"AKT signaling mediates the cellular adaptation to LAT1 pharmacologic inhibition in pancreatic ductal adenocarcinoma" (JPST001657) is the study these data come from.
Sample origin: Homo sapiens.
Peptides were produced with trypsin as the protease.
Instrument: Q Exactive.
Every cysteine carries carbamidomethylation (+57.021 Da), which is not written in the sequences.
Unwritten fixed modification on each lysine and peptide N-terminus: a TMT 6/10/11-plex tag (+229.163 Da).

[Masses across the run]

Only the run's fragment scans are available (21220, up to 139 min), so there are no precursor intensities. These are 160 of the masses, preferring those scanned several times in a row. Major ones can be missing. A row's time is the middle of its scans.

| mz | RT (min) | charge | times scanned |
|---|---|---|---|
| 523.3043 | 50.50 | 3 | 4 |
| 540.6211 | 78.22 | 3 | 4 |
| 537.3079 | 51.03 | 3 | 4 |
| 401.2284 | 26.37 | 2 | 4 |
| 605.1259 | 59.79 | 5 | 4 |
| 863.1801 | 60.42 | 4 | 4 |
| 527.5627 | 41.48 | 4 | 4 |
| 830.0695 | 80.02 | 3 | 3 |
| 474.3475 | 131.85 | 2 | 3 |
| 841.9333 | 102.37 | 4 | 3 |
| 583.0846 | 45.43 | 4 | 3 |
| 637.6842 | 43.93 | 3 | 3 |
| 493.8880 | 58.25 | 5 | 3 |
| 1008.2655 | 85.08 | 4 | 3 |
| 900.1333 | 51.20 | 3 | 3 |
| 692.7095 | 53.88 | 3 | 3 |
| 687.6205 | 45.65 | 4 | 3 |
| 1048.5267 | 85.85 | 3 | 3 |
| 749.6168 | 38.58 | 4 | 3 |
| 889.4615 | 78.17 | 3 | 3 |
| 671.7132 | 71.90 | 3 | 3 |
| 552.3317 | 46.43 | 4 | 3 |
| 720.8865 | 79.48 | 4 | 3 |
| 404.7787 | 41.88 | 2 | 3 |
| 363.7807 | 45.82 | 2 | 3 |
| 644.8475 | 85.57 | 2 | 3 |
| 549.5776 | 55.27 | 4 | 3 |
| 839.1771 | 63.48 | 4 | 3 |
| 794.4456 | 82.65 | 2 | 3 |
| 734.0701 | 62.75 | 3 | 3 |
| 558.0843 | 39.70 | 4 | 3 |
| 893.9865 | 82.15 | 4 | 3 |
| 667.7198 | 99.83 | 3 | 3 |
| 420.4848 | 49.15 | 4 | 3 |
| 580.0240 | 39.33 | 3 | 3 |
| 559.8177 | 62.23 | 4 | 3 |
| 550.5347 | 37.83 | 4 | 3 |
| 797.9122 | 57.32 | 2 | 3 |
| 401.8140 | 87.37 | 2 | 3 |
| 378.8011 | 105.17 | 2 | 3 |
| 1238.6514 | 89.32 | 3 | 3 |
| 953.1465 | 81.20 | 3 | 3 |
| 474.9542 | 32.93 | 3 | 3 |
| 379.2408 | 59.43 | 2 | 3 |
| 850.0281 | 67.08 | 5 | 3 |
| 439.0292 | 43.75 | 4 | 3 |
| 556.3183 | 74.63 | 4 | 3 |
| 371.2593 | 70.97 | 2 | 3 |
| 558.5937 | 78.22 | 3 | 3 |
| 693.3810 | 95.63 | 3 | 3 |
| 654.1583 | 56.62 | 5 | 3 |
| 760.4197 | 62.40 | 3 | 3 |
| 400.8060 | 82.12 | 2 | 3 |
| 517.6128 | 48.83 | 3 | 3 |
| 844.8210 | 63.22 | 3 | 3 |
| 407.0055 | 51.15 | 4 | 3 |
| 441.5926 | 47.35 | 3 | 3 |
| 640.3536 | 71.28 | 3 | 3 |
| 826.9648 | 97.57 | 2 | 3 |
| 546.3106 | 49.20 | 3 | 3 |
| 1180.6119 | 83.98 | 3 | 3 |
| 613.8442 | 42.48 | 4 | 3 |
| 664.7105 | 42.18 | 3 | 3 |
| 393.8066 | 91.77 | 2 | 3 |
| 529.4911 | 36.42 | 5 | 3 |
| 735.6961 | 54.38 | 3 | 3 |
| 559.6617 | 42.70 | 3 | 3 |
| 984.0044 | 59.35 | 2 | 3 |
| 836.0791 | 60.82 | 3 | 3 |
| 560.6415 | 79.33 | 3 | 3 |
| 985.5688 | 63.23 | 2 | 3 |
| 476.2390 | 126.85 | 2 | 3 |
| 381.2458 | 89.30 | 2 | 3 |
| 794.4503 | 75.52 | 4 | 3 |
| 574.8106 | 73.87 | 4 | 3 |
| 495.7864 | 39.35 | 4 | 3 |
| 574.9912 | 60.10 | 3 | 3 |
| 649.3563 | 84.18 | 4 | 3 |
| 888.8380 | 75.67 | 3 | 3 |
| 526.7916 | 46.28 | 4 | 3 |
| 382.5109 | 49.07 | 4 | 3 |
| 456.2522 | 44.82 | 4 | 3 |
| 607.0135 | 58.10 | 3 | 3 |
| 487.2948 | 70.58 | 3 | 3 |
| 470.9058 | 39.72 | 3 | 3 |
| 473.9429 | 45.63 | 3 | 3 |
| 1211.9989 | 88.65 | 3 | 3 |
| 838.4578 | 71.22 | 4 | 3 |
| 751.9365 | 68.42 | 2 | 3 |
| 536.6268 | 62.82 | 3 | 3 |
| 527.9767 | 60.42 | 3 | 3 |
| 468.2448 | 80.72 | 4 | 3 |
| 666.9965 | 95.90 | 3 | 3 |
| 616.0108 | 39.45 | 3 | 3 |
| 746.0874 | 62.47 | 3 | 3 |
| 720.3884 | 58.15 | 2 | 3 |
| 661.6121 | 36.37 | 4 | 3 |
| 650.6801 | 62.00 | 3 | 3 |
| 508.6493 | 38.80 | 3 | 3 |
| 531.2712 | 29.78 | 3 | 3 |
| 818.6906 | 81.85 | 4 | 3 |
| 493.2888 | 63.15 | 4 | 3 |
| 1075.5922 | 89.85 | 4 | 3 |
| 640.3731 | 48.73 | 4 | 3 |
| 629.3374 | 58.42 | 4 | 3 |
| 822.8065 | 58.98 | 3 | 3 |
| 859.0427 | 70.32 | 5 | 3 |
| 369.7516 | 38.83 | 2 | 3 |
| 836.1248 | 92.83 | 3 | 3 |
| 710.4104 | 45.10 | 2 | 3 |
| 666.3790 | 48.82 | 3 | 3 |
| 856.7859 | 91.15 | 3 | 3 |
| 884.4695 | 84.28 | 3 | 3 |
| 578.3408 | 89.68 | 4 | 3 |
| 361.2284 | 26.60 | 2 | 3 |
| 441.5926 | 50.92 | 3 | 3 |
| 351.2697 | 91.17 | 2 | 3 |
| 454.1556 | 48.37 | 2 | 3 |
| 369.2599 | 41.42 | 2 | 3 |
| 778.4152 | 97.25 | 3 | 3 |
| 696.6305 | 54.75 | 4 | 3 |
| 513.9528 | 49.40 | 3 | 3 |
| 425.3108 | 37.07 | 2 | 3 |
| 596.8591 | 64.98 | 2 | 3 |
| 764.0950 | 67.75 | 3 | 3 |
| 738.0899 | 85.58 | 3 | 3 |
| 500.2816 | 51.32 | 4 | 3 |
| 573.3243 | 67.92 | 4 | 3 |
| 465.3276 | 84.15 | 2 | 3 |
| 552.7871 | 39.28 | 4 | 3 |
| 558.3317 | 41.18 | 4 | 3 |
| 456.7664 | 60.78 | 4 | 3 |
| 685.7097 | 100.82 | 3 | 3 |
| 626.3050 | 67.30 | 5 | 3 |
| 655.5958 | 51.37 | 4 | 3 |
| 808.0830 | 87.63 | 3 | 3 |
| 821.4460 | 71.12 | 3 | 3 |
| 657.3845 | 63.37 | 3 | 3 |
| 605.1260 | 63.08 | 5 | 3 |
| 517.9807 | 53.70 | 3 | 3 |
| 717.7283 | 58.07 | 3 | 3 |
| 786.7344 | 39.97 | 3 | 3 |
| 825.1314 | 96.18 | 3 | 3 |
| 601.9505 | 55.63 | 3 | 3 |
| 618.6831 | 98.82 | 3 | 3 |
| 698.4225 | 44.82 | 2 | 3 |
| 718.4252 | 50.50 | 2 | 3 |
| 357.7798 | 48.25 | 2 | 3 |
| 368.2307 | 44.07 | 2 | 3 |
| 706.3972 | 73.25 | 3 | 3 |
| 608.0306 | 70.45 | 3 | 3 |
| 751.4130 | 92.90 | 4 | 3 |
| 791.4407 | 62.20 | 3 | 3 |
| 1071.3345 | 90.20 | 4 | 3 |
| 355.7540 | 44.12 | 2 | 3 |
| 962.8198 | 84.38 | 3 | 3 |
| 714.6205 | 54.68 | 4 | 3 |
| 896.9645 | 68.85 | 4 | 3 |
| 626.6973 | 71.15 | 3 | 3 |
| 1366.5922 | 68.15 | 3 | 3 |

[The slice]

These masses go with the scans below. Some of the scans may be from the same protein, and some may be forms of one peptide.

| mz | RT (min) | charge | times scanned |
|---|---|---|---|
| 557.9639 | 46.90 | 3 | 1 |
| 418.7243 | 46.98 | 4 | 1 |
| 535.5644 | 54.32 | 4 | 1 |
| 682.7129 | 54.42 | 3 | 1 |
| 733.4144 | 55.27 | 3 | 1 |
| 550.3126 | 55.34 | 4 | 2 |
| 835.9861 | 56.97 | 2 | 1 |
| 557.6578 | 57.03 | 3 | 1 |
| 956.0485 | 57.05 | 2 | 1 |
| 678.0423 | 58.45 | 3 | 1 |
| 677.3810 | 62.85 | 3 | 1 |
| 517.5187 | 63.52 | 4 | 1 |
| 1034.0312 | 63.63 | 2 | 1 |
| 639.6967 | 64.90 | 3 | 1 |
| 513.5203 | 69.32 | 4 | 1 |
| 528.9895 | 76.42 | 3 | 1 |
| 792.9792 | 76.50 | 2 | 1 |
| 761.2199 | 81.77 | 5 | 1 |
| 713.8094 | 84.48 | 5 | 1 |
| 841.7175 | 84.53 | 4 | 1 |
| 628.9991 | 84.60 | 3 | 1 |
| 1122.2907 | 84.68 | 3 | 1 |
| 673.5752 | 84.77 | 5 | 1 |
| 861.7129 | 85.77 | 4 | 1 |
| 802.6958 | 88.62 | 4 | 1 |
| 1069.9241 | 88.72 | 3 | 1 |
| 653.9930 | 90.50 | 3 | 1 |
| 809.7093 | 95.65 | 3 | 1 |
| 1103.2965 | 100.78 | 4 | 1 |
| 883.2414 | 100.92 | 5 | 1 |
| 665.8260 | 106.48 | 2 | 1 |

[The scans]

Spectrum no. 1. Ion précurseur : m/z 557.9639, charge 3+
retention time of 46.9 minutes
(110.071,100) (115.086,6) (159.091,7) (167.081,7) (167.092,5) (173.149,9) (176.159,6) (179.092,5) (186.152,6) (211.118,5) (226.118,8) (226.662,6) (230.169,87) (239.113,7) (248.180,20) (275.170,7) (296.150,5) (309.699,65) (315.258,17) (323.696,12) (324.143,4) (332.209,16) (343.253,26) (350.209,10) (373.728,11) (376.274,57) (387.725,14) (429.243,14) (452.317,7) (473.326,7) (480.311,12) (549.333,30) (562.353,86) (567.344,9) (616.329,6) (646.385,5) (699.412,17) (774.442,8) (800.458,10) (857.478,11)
Fragment matches: 110.071 is immonium H; 159.091 is immonium W; 211.118 is TH-28 internal; 226.118 is PQ internal; 230.169 is tag ion; 239.113 is TH internal; 275.170 is b3-98^2; 296.150 is HW-28 internal; 315.258 is a1; 323.696 is b4-98^2; 324.143 is HW internal; 343.253 is b1; 350.209 is y3^2; 376.274 is y1; 387.725 is b5-98^2; 452.317 is a2; 480.311 is b2; 549.333 is b3-98; 562.353 is y2; 616.329 is y8-98^2; 646.385 is b4-98; 699.412 is y3; 774.442 is b5-98; 800.458 is y4
Top hit: LHS[Phospho]PQTHWK, confident, 99%
From: tRNA endonuclease ANKZF1 (ANKZF1, Q9H8Y5)

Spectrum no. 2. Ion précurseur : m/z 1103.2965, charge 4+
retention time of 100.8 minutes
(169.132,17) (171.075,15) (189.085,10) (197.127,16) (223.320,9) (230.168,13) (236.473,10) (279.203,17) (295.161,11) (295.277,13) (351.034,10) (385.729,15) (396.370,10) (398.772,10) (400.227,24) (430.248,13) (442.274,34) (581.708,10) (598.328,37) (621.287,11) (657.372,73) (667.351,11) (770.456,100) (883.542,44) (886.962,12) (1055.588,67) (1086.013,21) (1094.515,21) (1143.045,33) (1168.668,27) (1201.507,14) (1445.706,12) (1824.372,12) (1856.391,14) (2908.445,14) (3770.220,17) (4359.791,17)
Fragment matches: 169.132 is PV-28 internal; 171.075 is ST-18 internal; 189.085 is ST internal; 197.127 is PV internal; 230.168 is tag ion; 400.227 is y3; 430.248 is b2; 598.328 is y5; 621.287 is PPPVDD internal; 657.372 is b4; 667.351 is y6-98; 770.456 is b5; 883.542 is b6; 1055.588 is b8; 1094.515 is y20-98^2; 1143.045 is y21-98^2; 1168.668 is b9
Top hit: EALNIIGDISTSTVSTPVPPPVDDTWLQSASSHS[Phospho]PTPQR, likely, 80%
From: Dynamin-2 (DNM2, P50570), if the peptide is right

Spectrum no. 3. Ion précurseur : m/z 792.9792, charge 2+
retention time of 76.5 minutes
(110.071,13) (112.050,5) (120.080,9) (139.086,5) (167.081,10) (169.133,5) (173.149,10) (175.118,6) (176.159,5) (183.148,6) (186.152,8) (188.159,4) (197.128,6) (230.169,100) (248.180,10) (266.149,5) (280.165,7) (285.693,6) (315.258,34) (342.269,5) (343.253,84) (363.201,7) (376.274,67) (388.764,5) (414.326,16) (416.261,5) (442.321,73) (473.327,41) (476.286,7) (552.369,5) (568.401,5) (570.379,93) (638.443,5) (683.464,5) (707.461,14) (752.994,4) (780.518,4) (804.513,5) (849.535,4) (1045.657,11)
Fragment matches: 169.133 is VP-28 internal; 197.128 is VP internal; 230.169 is tag ion; 315.258 is a1; 343.253 is b1; 376.274 is y1; 414.326 is a2; 442.321 is b2; 473.327 is y2; 552.369 is y3-18; 570.379 is y3; 638.443 is b4; 683.464 is y4; 707.461 is b5-98; 780.518 is y5; 804.513 is b6-98; 849.535 is y6-98; 1045.657 is y8-98
Top hit: LVPVS[Phospho]PLPPK, confident, 99%
From: Adenylyltransferase and sulfurtransferase MOCS3 (MOCS3, O95396)

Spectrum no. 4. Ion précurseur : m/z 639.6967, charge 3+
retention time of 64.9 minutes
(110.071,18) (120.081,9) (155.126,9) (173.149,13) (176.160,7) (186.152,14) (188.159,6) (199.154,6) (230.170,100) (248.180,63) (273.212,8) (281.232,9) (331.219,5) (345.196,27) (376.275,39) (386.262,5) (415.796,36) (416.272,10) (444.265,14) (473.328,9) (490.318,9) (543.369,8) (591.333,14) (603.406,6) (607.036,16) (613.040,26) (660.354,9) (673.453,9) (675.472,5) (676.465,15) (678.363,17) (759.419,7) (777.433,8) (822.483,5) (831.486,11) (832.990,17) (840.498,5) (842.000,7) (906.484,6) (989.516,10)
Fragment matches: 120.081 is immonium F; 230.170 is tag ion; 345.196 is b1; 376.275 is y1; 415.796 is y3^2; 416.272 is a2; 444.265 is b2; 591.333 is b3; 607.036 is p-98^3; 660.354 is b4-18; 678.363 is b4; 759.419 is b5-18; 777.433 is b5; 989.516 is b7-98
Top hit: DVFSVET[Phospho]PKK, confident, 99%
From: Microtubule-actin cross-linking factor 1, isoforms 1/2/3/4/5 (MACF1, Q9UPN3)

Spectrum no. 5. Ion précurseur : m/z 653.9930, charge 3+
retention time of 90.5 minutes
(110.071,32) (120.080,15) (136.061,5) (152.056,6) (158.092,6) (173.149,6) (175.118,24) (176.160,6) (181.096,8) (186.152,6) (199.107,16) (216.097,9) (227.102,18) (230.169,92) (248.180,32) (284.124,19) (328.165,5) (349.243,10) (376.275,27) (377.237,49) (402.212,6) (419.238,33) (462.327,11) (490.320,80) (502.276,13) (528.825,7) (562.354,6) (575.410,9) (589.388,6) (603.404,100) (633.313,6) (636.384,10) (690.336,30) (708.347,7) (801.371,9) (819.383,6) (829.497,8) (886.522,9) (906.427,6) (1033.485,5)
Fragment matches: 120.080 is immonium F; 158.092 is y1-17; 175.118 is y1; 199.107 is PE-28 internal; 216.097 is SQ internal; 227.102 is PE internal; 230.169 is tag ion; 284.124 is PEG internal; 349.243 is a1; 377.237 is b1; 402.212 is y3-17; 419.238 is y3; 462.327 is a2; 490.320 is b2; 502.276 is y4-98; 575.410 is a3; 603.404 is b3; 633.313 is y5-98; 690.336 is y6-98; 829.497 is b5; 886.522 is b6; 1033.485 is y10-98
Top hit: FILPEGASQGMT[Phospho]PFR, probable, 90%; alternatively FILPEGAS[Phospho]QGMTPFR, unlikely, 10%
Too few site-determining ions to place the modification firmly.
From: Microtubule-actin cross-linking factor 1, isoforms 1/2/3/4/5 (MACF1, Q9UPN3)

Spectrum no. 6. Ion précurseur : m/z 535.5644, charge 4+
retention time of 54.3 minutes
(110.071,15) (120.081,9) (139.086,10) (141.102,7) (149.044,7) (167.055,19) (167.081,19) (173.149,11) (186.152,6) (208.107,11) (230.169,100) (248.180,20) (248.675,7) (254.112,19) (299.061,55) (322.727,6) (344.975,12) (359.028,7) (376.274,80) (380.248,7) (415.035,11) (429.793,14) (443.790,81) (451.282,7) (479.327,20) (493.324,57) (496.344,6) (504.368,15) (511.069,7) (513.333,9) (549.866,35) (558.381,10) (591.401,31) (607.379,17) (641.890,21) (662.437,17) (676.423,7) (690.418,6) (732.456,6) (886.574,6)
Fragment matches: 230.169 is tag ion; 376.274 is y1; 380.248 is y4^2; 429.793 is y5^2; 511.069 is p-98^4; 641.890 is b8-98^2
Top hit: KIGDT[Phospho]PMVRINK, unlikely, 30%
From: Cystathionine beta-synthase (CBS, P35520), if the peptide is right

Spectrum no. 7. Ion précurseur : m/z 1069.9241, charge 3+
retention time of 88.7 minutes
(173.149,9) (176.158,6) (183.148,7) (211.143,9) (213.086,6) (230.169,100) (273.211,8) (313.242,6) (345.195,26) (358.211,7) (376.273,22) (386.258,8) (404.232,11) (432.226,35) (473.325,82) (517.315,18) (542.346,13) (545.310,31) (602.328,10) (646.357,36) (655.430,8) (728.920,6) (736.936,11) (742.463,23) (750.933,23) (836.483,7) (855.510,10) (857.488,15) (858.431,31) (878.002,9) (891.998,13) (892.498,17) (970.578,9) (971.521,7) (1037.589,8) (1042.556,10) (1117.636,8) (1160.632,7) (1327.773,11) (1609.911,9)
Fragment matches: 183.148 is PL-28 internal; 211.143 is PL internal; 213.086 is PD internal; 230.169 is tag ion; 345.195 is b1; 358.211 is PLF internal; 376.273 is y1; 404.232 is a2; 432.226 is b2; 473.325 is y2; 517.315 is a3; 542.346 is y3-98; 545.310 is b3; 646.357 is b4; 655.430 is y4-98; 742.463 is y5-98; 750.933 is b10^2; 855.510 is PDIATK internal; 857.488 is y6-98; 858.431 is b6; 891.998 is b13^2; 892.498 is b13^2 iso1; 970.578 is y7-98; 971.521 is b7; 1042.556 is b8; 1117.636 is y8-98; 1327.773 is y10-98; 1609.911 is y13-98
Top hit: DSITPDIATKPGQPLFLDSIS[Phospho]PK, confident, 99%
From: Zinc finger protein 800 (ZNF800, Q2TB10)

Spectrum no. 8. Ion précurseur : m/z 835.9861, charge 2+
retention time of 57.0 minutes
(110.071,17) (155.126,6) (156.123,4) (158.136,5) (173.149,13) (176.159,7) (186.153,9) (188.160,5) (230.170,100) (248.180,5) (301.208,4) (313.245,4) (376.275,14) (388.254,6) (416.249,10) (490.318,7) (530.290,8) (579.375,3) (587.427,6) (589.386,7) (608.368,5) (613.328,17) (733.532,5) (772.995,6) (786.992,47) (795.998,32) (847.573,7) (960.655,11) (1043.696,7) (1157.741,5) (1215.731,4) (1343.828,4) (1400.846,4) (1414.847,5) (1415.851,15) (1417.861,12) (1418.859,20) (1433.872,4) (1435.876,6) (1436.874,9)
Fragment matches: 230.170 is tag ion; 376.275 is y1; 388.254 is a1; 416.249 is b1; 530.290 is b2; 579.375 is y6-98^2; 613.328 is b3-98; 733.532 is y2; 786.992 is p-98^2; 847.573 is y3; 960.655 is y4; 1043.696 is y5-98; 1157.741 is y6-98
Top hit: WNT[Phospho]LNKK, confident, 99%
From: Microtubule-actin cross-linking factor 1, isoforms 1/2/3/4/5 (MACF1, Q9UPN3)

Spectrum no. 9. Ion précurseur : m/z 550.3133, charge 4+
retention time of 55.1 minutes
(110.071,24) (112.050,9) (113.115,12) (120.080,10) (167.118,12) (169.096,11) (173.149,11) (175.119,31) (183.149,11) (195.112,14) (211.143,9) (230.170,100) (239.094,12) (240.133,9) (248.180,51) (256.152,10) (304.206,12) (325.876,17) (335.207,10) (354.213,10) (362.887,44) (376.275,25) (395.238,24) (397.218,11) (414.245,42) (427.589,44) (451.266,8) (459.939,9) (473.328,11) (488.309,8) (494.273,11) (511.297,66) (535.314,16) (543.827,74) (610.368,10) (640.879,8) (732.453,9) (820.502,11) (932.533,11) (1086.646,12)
Fragment matches: 175.119 is y1; 230.170 is tag ion; 240.133 is PAA internal; 256.152 is y5^2; 335.207 is b4^3; 397.218 is y4-17; 414.245 is y4; 494.273 is y5-17; 511.297 is y5; 543.827 is b5-98^2; 610.368 is y6; 640.879 is b7-98^2; 820.502 is y8; 1086.646 is b5-98
Top hit: MRKET[Phospho]PPPLVPPAAR, confident, 99%
From: Methylosome protein WDR77 (WDR77, Q9BQA1)

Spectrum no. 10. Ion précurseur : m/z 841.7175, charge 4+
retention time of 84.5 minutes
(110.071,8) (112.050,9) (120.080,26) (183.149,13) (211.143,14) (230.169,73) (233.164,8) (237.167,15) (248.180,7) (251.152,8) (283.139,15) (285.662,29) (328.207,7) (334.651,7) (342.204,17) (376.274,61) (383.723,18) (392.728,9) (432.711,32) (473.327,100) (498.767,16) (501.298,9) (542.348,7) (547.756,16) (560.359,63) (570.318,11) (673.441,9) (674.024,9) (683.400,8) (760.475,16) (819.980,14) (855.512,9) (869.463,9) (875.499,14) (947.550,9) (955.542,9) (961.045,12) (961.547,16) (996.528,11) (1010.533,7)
Against scan 7, the neutral mass is about 156.09 Da heavier. Recurring here: that scan's y1 and y2. Shifted by that mass: scan 7's b1 to 501.298 (b2 here).
Fragment matches: 120.080 is immonium F; 183.149 is PL-28 internal; 211.143 is PL internal; 230.169 is tag ion; 237.167 is y2^2; 251.152 is b2^2; 283.139 is PGQ internal; 285.662 is b3-98^2; 334.651 is b3^2; 342.204 is b4-98^2; 376.274 is y1; 392.728 is b5-98^2; 432.711 is b5-18^2; 473.327 is y2; 498.767 is b7-98^2; 501.298 is b2; 542.348 is y3-18; 547.756 is b7^2; 560.359 is y3; 570.318 is b3-98; 673.441 is y4; 683.400 is b4-98; 760.475 is y5; 819.980 is b11-98^2; 855.512 is PDIATK internal; 875.499 is y6; 961.045 is b14-98^2; 961.547 is b14-98^2 iso1; 996.528 is b7-98
Top hit: RDS[Phospho]ITPDIATKPGQPLFLDSISPK, confident, 99%
From: Zinc finger protein 800 (ZNF800, Q2TB10)

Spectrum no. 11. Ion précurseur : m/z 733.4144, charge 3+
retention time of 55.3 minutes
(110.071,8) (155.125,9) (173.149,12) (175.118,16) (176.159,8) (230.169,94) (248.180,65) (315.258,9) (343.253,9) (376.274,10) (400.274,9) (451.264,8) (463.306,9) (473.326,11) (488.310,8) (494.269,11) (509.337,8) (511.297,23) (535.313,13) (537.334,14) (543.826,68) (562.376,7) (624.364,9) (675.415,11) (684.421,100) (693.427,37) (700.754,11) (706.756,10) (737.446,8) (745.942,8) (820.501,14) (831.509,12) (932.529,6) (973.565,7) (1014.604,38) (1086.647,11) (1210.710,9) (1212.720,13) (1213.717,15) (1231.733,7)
The same neutral mass as scan 9, at another charge and at about the same time. The peaks in common include that scan's y1, y5 and y8.
Fragment matches: 175.118 is y1; 230.169 is tag ion; 494.269 is y5-17; 511.297 is y5; 543.826 is b5-98^2; 700.754 is p-98^3; 745.942 is b9-98^2; 820.501 is y8; 932.529 is b12-18^2; 1014.604 is y10; 1086.647 is b5-98
Top hit: MRKET[Phospho]PPPLVPPAAR, probable, 90%
From: Methylosome protein WDR77 (WDR77, Q9BQA1)

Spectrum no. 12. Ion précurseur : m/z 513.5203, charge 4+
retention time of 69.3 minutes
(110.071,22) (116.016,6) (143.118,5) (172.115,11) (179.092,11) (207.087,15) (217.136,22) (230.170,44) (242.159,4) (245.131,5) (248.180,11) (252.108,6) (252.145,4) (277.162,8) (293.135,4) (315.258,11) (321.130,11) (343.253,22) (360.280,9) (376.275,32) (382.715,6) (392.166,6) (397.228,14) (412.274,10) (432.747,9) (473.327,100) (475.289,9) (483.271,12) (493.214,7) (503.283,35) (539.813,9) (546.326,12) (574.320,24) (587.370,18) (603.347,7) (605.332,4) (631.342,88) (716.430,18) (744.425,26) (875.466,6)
Fragment matches: 110.071 is immonium H; 217.136 is IM-28 internal; 230.170 is tag ion; 245.131 is IM internal; 252.108 is HN internal; 315.258 is a1; 343.253 is b1; 376.275 is y1; 397.228 is y5-98^2; 432.747 is y6-98^2; 473.327 is y2; 475.289 is a2; 483.271 is y7-98^2; 503.283 is b2; 539.813 is y8-98^2; 546.326 is a3; 574.320 is b3; 587.370 is y3; 603.347 is a4; 605.332 is y9-98^2; 631.342 is b4; 716.430 is a5; 744.425 is b5; 875.466 is b6
Top hit: LCAGIMITAS[Phospho]HNPK, confident, 98%
From: Phosphopentomutase (PGM2, Q96G03)

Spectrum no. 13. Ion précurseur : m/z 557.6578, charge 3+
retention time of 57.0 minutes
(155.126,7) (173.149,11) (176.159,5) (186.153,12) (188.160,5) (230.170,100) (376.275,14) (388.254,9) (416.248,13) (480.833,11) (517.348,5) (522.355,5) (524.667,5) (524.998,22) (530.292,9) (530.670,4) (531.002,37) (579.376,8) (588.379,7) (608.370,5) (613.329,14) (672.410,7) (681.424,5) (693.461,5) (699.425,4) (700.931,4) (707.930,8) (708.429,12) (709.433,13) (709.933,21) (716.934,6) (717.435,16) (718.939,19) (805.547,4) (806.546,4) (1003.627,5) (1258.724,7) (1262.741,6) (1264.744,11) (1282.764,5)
The same neutral mass as scan 8, in a different charge state and at about the same time. Recurring here: scan 8's b1, b2 and y1.
Fragment matches: 230.170 is tag ion; 376.275 is y1; 388.254 is a1; 416.248 is b1; 480.833 is y4^2; 522.355 is y5-98^2; 524.998 is p-98^3; 530.292 is b2; 579.376 is y6-98^2; 613.329 is b3-98
Top hit: WNT[Phospho]LNKK, confident, 99%
From: Microtubule-actin cross-linking factor 1, isoforms 1/2/3/4/5 (MACF1, Q9UPN3)

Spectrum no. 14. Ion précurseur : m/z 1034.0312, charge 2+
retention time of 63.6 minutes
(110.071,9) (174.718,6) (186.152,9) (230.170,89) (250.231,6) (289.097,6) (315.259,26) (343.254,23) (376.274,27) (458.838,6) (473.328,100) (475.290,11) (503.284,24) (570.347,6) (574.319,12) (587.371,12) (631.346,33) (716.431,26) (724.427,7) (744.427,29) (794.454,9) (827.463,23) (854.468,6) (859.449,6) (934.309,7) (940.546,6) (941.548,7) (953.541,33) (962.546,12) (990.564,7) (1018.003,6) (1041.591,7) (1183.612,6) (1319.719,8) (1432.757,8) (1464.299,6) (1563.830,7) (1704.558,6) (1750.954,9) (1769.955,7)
Against scan 12, this peptide measures about 16.00 Da heavier. The peaks in common include that scan's b1, b2, b3, b4, b5, y1, y2 and y3.
Fragment matches: 110.071 is immonium H; 230.170 is tag ion; 289.097 is CAG internal; 315.259 is a1; 343.254 is b1; 376.274 is y1; 473.328 is y2; 475.290 is a2; 503.284 is b2; 570.347 is y3-17; 574.319 is b3; 587.371 is y3; 631.346 is b4; 716.431 is a5; 724.427 is y4; 744.427 is b5; 827.463 is b6-64; 940.546 is b7-64; 941.548 is b7-64 iso1
Top hit: LCAGIM[Oxidation]IT[Phospho]ASHNPK, possible, 55%; alternatively LCAGIM[Oxidation]ITAS[Phospho]HNPK, possible, 45%
Too few site-determining ions to place the modification firmly.
From: Phosphopentomutase (PGM2, Q96G03)

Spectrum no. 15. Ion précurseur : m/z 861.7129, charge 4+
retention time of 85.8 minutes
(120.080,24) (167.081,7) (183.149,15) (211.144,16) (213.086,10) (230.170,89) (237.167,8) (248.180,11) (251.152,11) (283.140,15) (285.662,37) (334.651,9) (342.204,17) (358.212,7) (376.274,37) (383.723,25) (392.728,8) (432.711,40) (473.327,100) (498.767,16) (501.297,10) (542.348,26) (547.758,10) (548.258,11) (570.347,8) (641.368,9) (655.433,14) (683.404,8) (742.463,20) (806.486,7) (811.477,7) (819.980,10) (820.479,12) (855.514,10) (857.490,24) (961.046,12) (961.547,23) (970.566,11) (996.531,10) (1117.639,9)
Against scan 10, this peptide measures about 79.98 Da heavier. The peaks in common include scan 10's b2, b2^2, b3^2, b7^2, y1, y2 and y2^2.
Fragment matches: 120.080 is immonium F; 183.149 is PL-28 internal; 211.144 is PL internal; 213.086 is PD internal; 230.170 is tag ion; 237.167 is y2^2; 251.152 is b2^2; 283.140 is PGQ internal; 285.662 is b3-98^2; 334.651 is b3^2; 342.204 is b4-98^2; 358.212 is PLF internal; 376.274 is y1; 392.728 is b5-98^2; 432.711 is b5-18^2; 473.327 is y2; 498.767 is b7-98^2; 501.297 is b2; 542.348 is y3-98; 547.758 is b7^2; 548.258 is b7^2 iso1; 655.433 is y4-98; 683.404 is b4-98; 742.463 is y5-98; 819.980 is b11-98^2; 820.479 is b11-98^2 iso1; 855.514 is PDIATK internal; 857.490 is y6-98; 961.046 is b14-98^2; 961.547 is b14-98^2 iso1; 970.566 is y7-98; 996.531 is b7-98; 1117.639 is y8-98
Top hit: RDS[Phospho]ITPDIATKPGQPLFLDSIS[Phospho]PK, confident, 98%
From: Zinc finger protein 800 (ZNF800, Q2TB10)

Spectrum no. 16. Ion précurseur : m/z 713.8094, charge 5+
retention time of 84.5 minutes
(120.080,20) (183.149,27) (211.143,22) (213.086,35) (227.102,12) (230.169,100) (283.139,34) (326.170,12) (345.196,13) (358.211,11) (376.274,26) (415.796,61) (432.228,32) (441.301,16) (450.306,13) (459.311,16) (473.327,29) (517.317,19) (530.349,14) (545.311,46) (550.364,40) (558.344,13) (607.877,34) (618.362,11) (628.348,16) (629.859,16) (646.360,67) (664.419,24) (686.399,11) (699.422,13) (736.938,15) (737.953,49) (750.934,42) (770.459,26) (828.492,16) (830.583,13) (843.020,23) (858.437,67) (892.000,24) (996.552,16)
Compared with scan 7, this peptide measures about 357.26 Da heavier. Shared peaks include scan 7's b1, b2, b3, b4, b6, b10^2, b13^2 and y1. Moved by the same mass: scan 7's y2 to 830.583 (y3 here).
Fragment matches: 120.080 is immonium F; 183.149 is PL-28 internal; 211.143 is PL internal; 213.086 is PD internal; 230.169 is tag ion; 283.139 is PGQ internal; 326.170 is PDI internal; 345.196 is b1; 358.211 is PLF internal; 376.274 is y1; 415.796 is y3^2; 432.228 is b2; 441.301 is TK-18 internal; 450.306 is y4-98^2; 459.311 is TK internal; 517.317 is a3; 530.349 is ATK internal; 545.311 is b3; 550.364 is y6-98^2; 607.877 is y7-98^2; 618.362 is a4; 628.348 is b4-18; 646.360 is b4; 664.419 is y8-98^2; 737.953 is y9-98^2; 750.934 is b10^2; 830.583 is y3; 843.020 is y11-98^2; 858.437 is b6; 892.000 is b13^2
Top hit: DSITPDIATKPGQPLFLDSIS[Phospho]PKK, likely, 80%; alternatively DSITPDIATKPGQPLFLDS[Phospho]ISPKK, unlikely, 20%
Too few site-determining ions to place the modification firmly.
From: Zinc finger protein 800 (ZNF800, Q2TB10)

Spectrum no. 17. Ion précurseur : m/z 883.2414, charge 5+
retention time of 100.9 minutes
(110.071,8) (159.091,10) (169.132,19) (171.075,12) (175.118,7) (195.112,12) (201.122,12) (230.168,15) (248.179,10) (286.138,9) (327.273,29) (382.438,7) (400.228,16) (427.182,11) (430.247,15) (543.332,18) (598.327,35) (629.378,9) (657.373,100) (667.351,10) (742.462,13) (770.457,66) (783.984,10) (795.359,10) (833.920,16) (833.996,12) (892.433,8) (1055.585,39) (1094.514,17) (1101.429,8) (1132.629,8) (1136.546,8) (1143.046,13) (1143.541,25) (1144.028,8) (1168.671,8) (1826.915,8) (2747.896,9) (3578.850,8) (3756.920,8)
Fragment matches: 110.071 is immonium H; 159.091 is immonium W; 175.118 is y1; 195.112 is PP internal; 201.122 is IS internal; 230.168 is tag ion; 286.138 is IGD internal; 400.228 is y3; 427.182 is PVDD internal; 430.247 is b2; 543.332 is b3; 598.327 is y5; 629.378 is a4; 657.373 is b4; 667.351 is y6-98; 742.462 is a5; 770.457 is b5; 1055.585 is b8; 1094.514 is y20-98^2; 1136.546 is y11-98; 1143.046 is y21-98^2; 1143.541 is y21-98^2 iso1; 1168.671 is b9
Top hit: EALNIIGDISTSTVSTPVPPPVDDTWLQSASSHS[Phospho]PTPQR isolated at M+2, likely, 80%
From: Dynamin-2 (DNM2, P50570), if the peptide is right

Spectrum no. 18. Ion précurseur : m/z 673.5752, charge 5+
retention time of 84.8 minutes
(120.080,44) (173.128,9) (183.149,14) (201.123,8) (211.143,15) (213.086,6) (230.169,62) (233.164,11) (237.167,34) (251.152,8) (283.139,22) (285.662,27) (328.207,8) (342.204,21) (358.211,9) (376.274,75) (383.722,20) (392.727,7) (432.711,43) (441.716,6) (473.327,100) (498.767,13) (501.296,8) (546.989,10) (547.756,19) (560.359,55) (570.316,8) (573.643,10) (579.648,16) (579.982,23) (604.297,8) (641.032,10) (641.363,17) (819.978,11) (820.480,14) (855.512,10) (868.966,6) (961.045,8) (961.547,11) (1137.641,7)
The same neutral mass as scan 10, in a different charge state and at about the same time. The peaks in common include scan 10's b2, b2^2, b7^2, y1, y2, y2^2 and y3.
Fragment matches: 120.080 is immonium F; 173.128 is SI-28 internal; 183.149 is PL-28 internal; 201.123 is SI internal; 211.143 is PL internal; 213.086 is PD internal; 230.169 is tag ion; 237.167 is y2^2; 251.152 is b2^2; 283.139 is PGQ internal; 285.662 is b3-98^2; 342.204 is b4-98^2; 358.211 is PLF internal; 376.274 is y1; 392.727 is b5-98^2; 432.711 is b5-18^2; 441.716 is b5^2; 473.327 is y2; 498.767 is b7-98^2; 501.296 is b2; 547.756 is b7^2; 560.359 is y3; 570.316 is b3-98; 579.648 is b11^3; 579.982 is b11^3 iso1; 604.297 is b8^2; 819.978 is b11-98^2; 820.480 is b11-98^2 iso1; 855.512 is PDIATK internal; 868.966 is b11^2; 961.045 is b14-98^2; 961.547 is b14-98^2 iso1
Top hit: RDS[Phospho]ITPDIATKPGQPLFLDSISPK, confident, 98%
From: Zinc finger protein 800 (ZNF800, Q2TB10)

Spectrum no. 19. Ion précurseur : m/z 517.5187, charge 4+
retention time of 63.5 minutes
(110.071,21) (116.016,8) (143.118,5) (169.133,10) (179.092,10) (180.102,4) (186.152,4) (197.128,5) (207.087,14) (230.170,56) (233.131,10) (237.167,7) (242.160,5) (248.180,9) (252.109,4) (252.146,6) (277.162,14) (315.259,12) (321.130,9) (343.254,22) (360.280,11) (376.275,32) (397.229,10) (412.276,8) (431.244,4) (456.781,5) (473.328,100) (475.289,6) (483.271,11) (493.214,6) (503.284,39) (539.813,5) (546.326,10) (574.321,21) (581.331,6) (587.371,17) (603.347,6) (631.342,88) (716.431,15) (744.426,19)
Relative to scan 12, this peptide measures about 15.99 Da heavier. Shared peaks include that scan's b1, b2, b3, b4, b5, y1, y2 and y3.
Fragment matches: 110.071 is immonium H; 230.170 is tag ion; 237.167 is y2^2; 252.109 is HN internal; 315.259 is a1; 343.254 is b1; 376.275 is y1; 397.229 is y5-98^2; 473.328 is y2; 475.289 is a2; 483.271 is y7-98^2; 503.284 is b2; 539.813 is y8-98^2; 546.326 is a3; 574.321 is b3; 587.371 is y3; 603.347 is a4; 631.342 is b4; 716.431 is a5; 744.426 is b5
Top hit: LCAGIM[Oxidation]ITAS[Phospho]HNPK, probable, 85%; alternatively LCAGIM[Oxidation]IT[Phospho]ASHNPK, unlikely, 10%
Too few site-determining ions to place the modification firmly.
From: Phosphopentomutase (PGM2, Q96G03)

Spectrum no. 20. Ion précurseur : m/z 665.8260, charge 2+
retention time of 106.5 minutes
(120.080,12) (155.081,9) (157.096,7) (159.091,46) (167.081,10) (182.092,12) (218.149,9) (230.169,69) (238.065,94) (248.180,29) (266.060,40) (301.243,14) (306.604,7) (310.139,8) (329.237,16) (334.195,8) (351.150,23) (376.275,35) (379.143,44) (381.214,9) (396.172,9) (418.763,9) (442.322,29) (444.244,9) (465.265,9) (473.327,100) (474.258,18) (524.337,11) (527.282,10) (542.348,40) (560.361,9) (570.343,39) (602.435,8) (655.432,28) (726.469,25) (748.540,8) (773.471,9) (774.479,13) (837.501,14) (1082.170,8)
Fragment matches: none
Top hit: unknown

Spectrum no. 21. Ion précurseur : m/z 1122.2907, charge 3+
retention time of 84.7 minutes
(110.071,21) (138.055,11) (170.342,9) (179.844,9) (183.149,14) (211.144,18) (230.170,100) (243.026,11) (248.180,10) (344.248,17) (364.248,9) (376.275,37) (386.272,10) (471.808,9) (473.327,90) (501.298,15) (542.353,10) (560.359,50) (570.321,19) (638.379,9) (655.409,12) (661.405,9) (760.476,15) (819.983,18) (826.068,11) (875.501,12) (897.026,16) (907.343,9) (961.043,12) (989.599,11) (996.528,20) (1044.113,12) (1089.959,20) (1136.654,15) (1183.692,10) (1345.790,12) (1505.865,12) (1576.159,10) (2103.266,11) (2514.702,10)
Fragment matches: 183.149 is PL-28 internal; 211.144 is PL internal; 230.170 is tag ion; 376.275 is y1; 386.272 is b1; 473.327 is y2; 501.298 is b2; 542.353 is y3-18; 560.359 is y3; 570.321 is b3-18; 760.476 is y5; 819.983 is b11-98^2; 875.501 is y6; 897.026 is b13-98^2; 961.043 is b14-98^2; 996.528 is b7-98; 1345.790 is y10
Top hit: RDSIT[Phospho]PDIATKPGQPLFLDSISPK isolated at M+1, possible, 45%; alternatively RDS[Phospho]ITPDIATKPGQPLFLDSISPK isolated at M+1, possible, 40%
Too few site-determining ions to place the modification firmly.
From: Zinc finger protein 800 (ZNF800, Q2TB10)

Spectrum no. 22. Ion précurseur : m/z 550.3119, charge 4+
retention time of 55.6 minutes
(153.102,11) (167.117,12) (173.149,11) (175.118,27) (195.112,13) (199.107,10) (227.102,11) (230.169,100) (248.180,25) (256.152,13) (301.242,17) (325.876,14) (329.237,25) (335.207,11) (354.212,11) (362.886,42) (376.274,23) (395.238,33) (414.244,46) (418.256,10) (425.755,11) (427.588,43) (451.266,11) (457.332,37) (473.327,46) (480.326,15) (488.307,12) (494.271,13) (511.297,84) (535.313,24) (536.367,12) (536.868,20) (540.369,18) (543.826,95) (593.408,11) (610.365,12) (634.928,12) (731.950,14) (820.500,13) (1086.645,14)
The same neutral mass as scan 11, at another charge and at about the same time. Shared peaks include scan 11's y1, y5 and y8.
Fragment matches: 175.118 is y1; 230.169 is tag ion; 256.152 is y5^2; 335.207 is b4^3; 414.244 is y4; 494.271 is y5-17; 511.297 is y5; 543.826 is b5-98^2; 610.365 is y6; 820.500 is y8; 1086.645 is b5-98
Top hit: MRKET[Phospho]PPPLVPPAAR, confident, 99%
From: Methylosome protein WDR77 (WDR77, Q9BQA1)

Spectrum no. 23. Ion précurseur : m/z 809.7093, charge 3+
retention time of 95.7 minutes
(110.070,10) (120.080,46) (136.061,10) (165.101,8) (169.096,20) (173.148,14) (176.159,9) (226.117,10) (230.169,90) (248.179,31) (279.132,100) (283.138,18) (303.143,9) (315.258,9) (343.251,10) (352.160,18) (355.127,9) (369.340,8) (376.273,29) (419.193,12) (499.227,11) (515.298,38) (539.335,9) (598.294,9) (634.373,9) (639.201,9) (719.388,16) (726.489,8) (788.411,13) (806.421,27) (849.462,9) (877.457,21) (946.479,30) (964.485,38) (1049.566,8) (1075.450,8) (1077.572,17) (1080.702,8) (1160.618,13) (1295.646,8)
Fragment matches: 120.080 is immonium F; 169.096 is AP internal; 230.169 is tag ion; 279.132 is y2; 283.138 is PAN internal; 315.258 is a1; 343.251 is b1; 419.193 is y4-98; 515.298 is b3; 719.388 is b5; 788.411 is b6-18; 806.421 is b6; 849.462 is a7; 877.457 is b7; 946.479 is b8-18; 964.485 is b8; 1077.572 is b9; 1295.646 is b11
Top hit: LGDFGSASIM[Oxidation]APANSFVGT[Phospho]PY, likely, 70%; alternatively LGDFGSASIM[Oxidation]APANS[Phospho]FVGTPY, unlikely, 25%
Too few site-determining ions to place the modification firmly.
From: Serine/threonine-protein kinase TAO2 (TAOK2, Q9UL54)

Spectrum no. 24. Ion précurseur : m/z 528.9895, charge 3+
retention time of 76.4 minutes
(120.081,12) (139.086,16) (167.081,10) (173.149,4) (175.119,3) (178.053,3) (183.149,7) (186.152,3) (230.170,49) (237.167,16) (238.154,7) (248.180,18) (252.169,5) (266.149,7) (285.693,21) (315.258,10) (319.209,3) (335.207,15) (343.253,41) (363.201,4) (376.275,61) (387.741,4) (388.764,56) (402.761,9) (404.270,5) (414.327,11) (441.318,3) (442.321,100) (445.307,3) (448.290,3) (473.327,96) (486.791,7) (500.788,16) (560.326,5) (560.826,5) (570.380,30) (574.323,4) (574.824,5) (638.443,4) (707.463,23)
Same neutral mass as scan 3, in a different charge state and at about the same time. Shared peaks include scan 3's b1, b2, b4, y1, y2 and y3.
Fragment matches: 230.170 is tag ion; 237.167 is y2^2; 285.693 is y3^2; 315.258 is a1; 343.253 is b1; 376.275 is y1; 414.327 is a2; 442.321 is b2; 473.327 is y2; 570.380 is y3; 638.443 is b4; 707.463 is b5-98
Top hit: LVPVS[Phospho]PLPPK, confident, 99%
From: Adenylyltransferase and sulfurtransferase MOCS3 (MOCS3, O95396)

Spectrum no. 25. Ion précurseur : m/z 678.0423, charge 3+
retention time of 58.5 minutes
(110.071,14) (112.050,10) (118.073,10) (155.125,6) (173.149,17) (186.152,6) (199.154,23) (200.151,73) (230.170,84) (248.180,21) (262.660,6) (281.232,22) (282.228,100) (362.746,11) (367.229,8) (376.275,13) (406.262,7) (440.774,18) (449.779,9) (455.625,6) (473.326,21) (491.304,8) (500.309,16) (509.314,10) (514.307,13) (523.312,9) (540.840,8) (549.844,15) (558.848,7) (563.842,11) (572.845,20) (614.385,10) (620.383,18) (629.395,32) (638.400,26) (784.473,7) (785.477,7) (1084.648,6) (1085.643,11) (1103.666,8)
Fragment matches: none
Top hit: unassigned

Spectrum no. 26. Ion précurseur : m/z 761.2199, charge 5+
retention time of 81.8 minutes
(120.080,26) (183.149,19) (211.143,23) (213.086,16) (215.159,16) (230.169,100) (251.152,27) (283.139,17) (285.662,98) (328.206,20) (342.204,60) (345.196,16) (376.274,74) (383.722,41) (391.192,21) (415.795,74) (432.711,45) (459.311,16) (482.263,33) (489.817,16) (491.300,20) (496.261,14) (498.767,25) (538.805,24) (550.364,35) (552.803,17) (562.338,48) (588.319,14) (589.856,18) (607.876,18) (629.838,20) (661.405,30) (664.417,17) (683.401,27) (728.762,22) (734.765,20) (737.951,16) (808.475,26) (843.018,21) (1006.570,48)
Fragment matches: 120.080 is immonium F; 183.149 is PL-28 internal; 211.143 is PL internal; 213.086 is PD internal; 230.169 is tag ion; 251.152 is b2^2; 283.139 is PGQ internal; 285.662 is b3-98^2; 342.204 is b4-98^2; 376.274 is y1; 391.192 is b4^2; 415.795 is y3^2; 432.711 is b5-18^2; 459.311 is y4^2; 498.767 is b7-98^2; 550.364 is y6-98^2; 607.876 is y7-98^2; 664.417 is y8-98^2; 683.401 is b4-98; 737.951 is y9-98^2; 843.018 is y11-98^2
Top hit: RDS[Phospho]ITPDIATKPGQPLFLDS[Phospho]ISPKK isolated at M+1, possible, 45%; alternatively RDS[Phospho]ITPDIATKPGQPLFLDSIS[Phospho]PKK isolated at M+1, possible, 45%
Too few site-determining ions to place the modification firmly.
From: Zinc finger protein 800 (ZNF800, Q2TB10)

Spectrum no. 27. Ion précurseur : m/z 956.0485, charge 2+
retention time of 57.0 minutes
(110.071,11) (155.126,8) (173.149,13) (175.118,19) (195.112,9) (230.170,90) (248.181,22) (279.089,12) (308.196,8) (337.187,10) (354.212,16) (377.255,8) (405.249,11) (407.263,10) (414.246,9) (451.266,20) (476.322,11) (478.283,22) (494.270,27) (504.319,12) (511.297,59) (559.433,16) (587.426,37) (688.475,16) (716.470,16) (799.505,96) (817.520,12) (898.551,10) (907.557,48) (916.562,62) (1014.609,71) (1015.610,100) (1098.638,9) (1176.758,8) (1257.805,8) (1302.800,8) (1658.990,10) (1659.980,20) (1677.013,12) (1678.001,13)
Against scan 22, this peptide measures about 287.14 Da lighter. Recurring here: scan 22's y1, y4 and y5.
Fragment matches: 175.118 is y1; 230.170 is tag ion; 308.196 is PPL internal; 337.187 is PPAA internal; 405.249 is PPPL internal; 407.263 is PPLV internal; 414.246 is y4; 494.270 is y5-17; 504.319 is PPPLV internal; 511.297 is y5; 559.433 is a1; 587.426 is b1; 688.475 is a2; 716.470 is b2; 799.505 is b3-98; 1014.609 is y10
Top hit: KET[Phospho]PPPLVPPAAR, confident, 99%
From: Methylosome protein WDR77 (WDR77, Q9BQA1)

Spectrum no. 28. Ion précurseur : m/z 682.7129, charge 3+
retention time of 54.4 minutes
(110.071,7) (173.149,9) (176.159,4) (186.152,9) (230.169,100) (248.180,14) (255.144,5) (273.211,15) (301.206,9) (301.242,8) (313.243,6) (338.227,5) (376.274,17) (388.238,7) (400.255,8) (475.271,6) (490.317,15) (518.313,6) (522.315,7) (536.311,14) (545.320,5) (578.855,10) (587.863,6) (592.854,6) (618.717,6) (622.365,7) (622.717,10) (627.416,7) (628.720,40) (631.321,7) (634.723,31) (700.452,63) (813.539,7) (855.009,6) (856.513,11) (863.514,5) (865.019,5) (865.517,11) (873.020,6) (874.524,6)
Fragment matches: 230.169 is tag ion; 273.211 is a1; 301.206 is b1; 376.274 is y1; 388.238 is b2; 475.271 is b3; 490.317 is y2; 631.321 is b5-98; 700.452 is y4; 813.539 is y5
Top hit: ASSS[Phospho]SM[Oxidation]KIPLNK, possible, 50%; alternatively ASSSS[Phospho]M[Oxidation]KIPLNK, possible, 45%
Too few site-determining ions to place the modification firmly.
From: Sorting nexin-9 (SNX9, Q9Y5X1)

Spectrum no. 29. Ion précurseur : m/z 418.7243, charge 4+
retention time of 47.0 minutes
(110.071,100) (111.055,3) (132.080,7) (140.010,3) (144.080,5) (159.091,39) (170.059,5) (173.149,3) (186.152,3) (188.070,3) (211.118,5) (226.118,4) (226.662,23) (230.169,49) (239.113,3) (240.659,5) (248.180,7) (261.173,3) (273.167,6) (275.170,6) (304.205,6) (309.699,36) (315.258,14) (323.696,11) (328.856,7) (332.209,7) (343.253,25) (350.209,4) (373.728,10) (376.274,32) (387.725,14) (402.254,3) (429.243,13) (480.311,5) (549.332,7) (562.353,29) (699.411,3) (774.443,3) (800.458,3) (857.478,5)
Same neutral mass as scan 1, at another charge and at about the same time. Recurring here: that scan's b1, b2, y1, y2, y3, y3^2 and y4.
Fragment matches: 110.071 is immonium H; 159.091 is immonium W; 211.118 is TH-28 internal; 226.118 is PQ internal; 230.169 is tag ion; 239.113 is TH internal; 240.659 is b2^2; 273.167 is y2-17^2; 275.170 is b3-98^2; 315.258 is a1; 323.696 is b4-98^2; 343.253 is b1; 350.209 is y3^2; 376.274 is y1; 387.725 is b5-98^2; 480.311 is b2; 549.332 is b3-98; 562.353 is y2; 699.411 is y3; 774.443 is b5-98; 800.458 is y4
Top hit: LHS[Phospho]PQTHWK, confident, 99%
From: tRNA endonuclease ANKZF1 (ANKZF1, Q9H8Y5)

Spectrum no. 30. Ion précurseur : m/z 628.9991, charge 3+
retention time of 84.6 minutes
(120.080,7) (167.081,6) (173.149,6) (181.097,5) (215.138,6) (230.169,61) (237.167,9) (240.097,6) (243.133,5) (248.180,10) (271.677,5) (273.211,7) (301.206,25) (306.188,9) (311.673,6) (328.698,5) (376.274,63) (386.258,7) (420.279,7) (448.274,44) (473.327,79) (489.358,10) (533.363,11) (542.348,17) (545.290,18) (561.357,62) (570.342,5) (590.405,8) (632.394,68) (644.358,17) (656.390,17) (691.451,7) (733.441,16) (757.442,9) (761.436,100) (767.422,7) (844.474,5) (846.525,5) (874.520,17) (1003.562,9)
Fragment matches: 120.080 is immonium F; 215.138 is EL-28 internal; 230.169 is tag ion; 237.167 is y2^2; 243.133 is EL internal; 271.677 is y3-98^2; 273.211 is a1; 301.206 is b1; 328.698 is y4-98^2; 376.274 is y1; 420.279 is a2; 448.274 is b2; 473.327 is y2; 533.363 is a3; 542.348 is y3-98; 561.357 is b3; 632.394 is b4; 656.390 is y4-98; 733.441 is a5; 761.436 is b5; 846.525 is a6; 874.520 is b6; 1003.562 is b7
Top hit: AFLAELEQNS[Phospho]PK, confident, 99%
From: Microtubule-actin cross-linking factor 1, isoforms 1/2/3/4/5 (MACF1, Q9UPN3)

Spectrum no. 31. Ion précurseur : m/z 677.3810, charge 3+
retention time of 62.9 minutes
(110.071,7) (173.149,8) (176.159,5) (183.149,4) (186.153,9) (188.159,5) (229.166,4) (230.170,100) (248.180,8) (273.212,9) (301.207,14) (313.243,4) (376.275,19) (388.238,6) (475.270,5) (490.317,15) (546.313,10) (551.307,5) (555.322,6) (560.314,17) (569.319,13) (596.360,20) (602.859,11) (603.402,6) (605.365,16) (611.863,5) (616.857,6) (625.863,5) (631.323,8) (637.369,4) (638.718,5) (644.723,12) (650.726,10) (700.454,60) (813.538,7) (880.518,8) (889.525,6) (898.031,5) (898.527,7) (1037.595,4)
Fragment matches: 230.170 is tag ion; 273.212 is a1; 301.207 is b1; 376.275 is y1; 388.238 is b2; 475.270 is b3; 490.317 is y2; 560.314 is b7-98^2; 603.402 is y3; 616.857 is b8-98^2; 631.323 is b5-98; 644.723 is p-98^3; 700.454 is y4; 813.538 is y5
Top hit: ASSSS[Phospho]MKIPLNK, possible, 50%; alternatively ASSS[Phospho]SMKIPLNK, possible, 45%
Too few site-determining ions to place the modification firmly.
From: Sorting nexin-9 (SNX9, Q9Y5X1)

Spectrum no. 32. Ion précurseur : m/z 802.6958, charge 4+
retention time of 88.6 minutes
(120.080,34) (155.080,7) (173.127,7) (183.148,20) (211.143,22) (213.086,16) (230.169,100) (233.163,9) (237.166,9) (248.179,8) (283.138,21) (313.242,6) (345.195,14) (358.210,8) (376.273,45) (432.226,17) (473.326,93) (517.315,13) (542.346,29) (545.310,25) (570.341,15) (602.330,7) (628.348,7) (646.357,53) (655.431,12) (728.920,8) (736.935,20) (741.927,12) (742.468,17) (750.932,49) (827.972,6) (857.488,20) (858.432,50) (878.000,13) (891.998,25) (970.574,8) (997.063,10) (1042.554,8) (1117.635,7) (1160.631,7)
The same neutral mass as scan 7, in a different charge state and at about the same time. The peaks in common include that scan's b3, b4, b6, b8, b10^2, b13^2, y1 and y2.
Fragment matches: 120.080 is immonium F; 155.080 is PG internal; 183.148 is PL-28 internal; 211.143 is PL internal; 213.086 is PD internal; 230.169 is tag ion; 237.166 is y2^2; 283.138 is PGQ internal; 345.195 is b1; 358.210 is PLF internal; 376.273 is y1; 432.226 is b2; 473.326 is y2; 517.315 is a3; 542.346 is y3-98; 545.310 is b3; 628.348 is b4-18; 646.357 is b4; 655.431 is y4-98; 741.927 is b10-18^2; 742.468 is y5-98; 750.932 is b10^2; 827.972 is b12^2; 857.488 is y6-98; 858.432 is b6; 891.998 is b13^2; 970.574 is y7-98; 997.063 is b15^2; 1042.554 is b8; 1117.635 is y8-98
Top hit: DSITPDIATKPGQPLFLDSIS[Phospho]PK, confident, 99%
From: Zinc finger protein 800 (ZNF800, Q2TB10)

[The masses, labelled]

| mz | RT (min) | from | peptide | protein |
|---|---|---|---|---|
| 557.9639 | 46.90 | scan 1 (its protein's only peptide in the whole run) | LHS[Phospho]PQTHWK | ANKZF1 (rests on one peptide) |
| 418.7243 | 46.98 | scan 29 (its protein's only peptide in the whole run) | LHS[Phospho]PQTHWK | ANKZF1 (rests on one peptide) |
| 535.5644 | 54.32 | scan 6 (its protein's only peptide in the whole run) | KIGDT[Phospho]PMVRINK (only a guess) | CBS, if the peptide is right (rests on one peptide) |
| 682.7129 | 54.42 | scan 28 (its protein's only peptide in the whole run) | ASSS[Phospho]SM[Oxidation]KIPLNK (site uncertain) | SNX9 (rests on one peptide) |
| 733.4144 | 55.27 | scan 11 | MRKET[Phospho]PPPLVPPAAR | WDR77 |
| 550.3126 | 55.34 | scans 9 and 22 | MRKET[Phospho]PPPLVPPAAR | WDR77 |
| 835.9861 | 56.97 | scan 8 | WNT[Phospho]LNKK | MACF1 |
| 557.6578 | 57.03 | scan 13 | WNT[Phospho]LNKK | MACF1 |
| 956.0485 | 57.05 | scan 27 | KET[Phospho]PPPLVPPAAR | WDR77 |
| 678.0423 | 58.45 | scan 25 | unknown | - |
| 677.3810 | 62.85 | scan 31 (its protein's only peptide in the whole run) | ASSSS[Phospho]MKIPLNK (site uncertain) | SNX9 (rests on one peptide) |
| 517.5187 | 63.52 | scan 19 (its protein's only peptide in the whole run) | LCAGIM[Oxidation]ITAS[Phospho]HNPK (site uncertain) | PGM2 (rests on one peptide) |
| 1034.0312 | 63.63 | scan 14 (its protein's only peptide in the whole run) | LCAGIM[Oxidation]IT[Phospho]ASHNPK (site uncertain) | PGM2 (rests on one peptide) |
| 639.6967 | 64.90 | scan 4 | DVFSVET[Phospho]PKK | MACF1 |
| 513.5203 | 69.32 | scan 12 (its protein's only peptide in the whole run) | LCAGIMITAS[Phospho]HNPK | PGM2 (rests on one peptide) |
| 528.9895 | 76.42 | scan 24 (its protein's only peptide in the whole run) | LVPVS[Phospho]PLPPK | MOCS3 (rests on one peptide) |
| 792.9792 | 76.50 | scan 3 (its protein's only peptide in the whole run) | LVPVS[Phospho]PLPPK | MOCS3 (rests on one peptide) |
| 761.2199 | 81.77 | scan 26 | RDS[Phospho]ITPDIATKPGQPLFLDS[Phospho]ISPKK isolated at M+1 (site uncertain) | ZNF800 |
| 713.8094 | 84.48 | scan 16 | DSITPDIATKPGQPLFLDSIS[Phospho]PKK (site uncertain) | ZNF800 |
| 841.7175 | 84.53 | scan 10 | RDS[Phospho]ITPDIATKPGQPLFLDSISPK | ZNF800 |
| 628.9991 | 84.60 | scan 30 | AFLAELEQNS[Phospho]PK | MACF1 |
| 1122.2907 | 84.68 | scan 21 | RDSIT[Phospho]PDIATKPGQPLFLDSISPK isolated at M+1 (site uncertain) | ZNF800 |
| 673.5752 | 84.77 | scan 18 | RDS[Phospho]ITPDIATKPGQPLFLDSISPK | ZNF800 |
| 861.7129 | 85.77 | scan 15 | RDS[Phospho]ITPDIATKPGQPLFLDSIS[Phospho]PK | ZNF800 |
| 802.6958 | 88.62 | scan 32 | DSITPDIATKPGQPLFLDSIS[Phospho]PK | ZNF800 |
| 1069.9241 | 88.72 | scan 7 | DSITPDIATKPGQPLFLDSIS[Phospho]PK | ZNF800 |
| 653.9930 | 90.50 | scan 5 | FILPEGASQGMT[Phospho]PFR (site uncertain) | MACF1 |
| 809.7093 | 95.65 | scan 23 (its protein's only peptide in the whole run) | LGDFGSASIM[Oxidation]APANSFVGT[Phospho]PY (site uncertain) | TAOK2 (rests on one peptide) |
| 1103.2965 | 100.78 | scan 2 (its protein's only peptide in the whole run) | EALNIIGDISTSTVSTPVPPPVDDTWLQSASSHS[Phospho]PTPQR (uncertain) | DNM2, if the peptide is right (rests on one peptide) |
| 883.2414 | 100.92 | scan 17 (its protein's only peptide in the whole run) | EALNIIGDISTSTVSTPVPPPVDDTWLQSASSHS[Phospho]PTPQR isolated at M+2 (uncertain) | DNM2, if the peptide is right (rests on one peptide) |
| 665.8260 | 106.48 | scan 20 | unknown | - |

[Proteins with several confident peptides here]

- Scans 4, 5, 8, 13 and 30: 4 peptides of Microtubule-actin cross-linking factor 1, isoforms 1/2/3/4/5 (MACF1, Q9UPN3). These scans cover residues 2154-2163, 4512-4523, 5325-5331 and 7202-7216 of its 7388 residues.
- Scans 7, 10, 15, 16, 18, 21, 26 and 32: 4 peptides of Zinc finger protein 800 (ZNF800, Q2TB10). These scans cover residues 315-339 of its 664 residues.
- Scans 9, 11, 22 and 27: 2 peptides of Methylosome protein WDR77 (WDR77, Q9BQA1). These scans cover residues 1-15 of its 342 residues.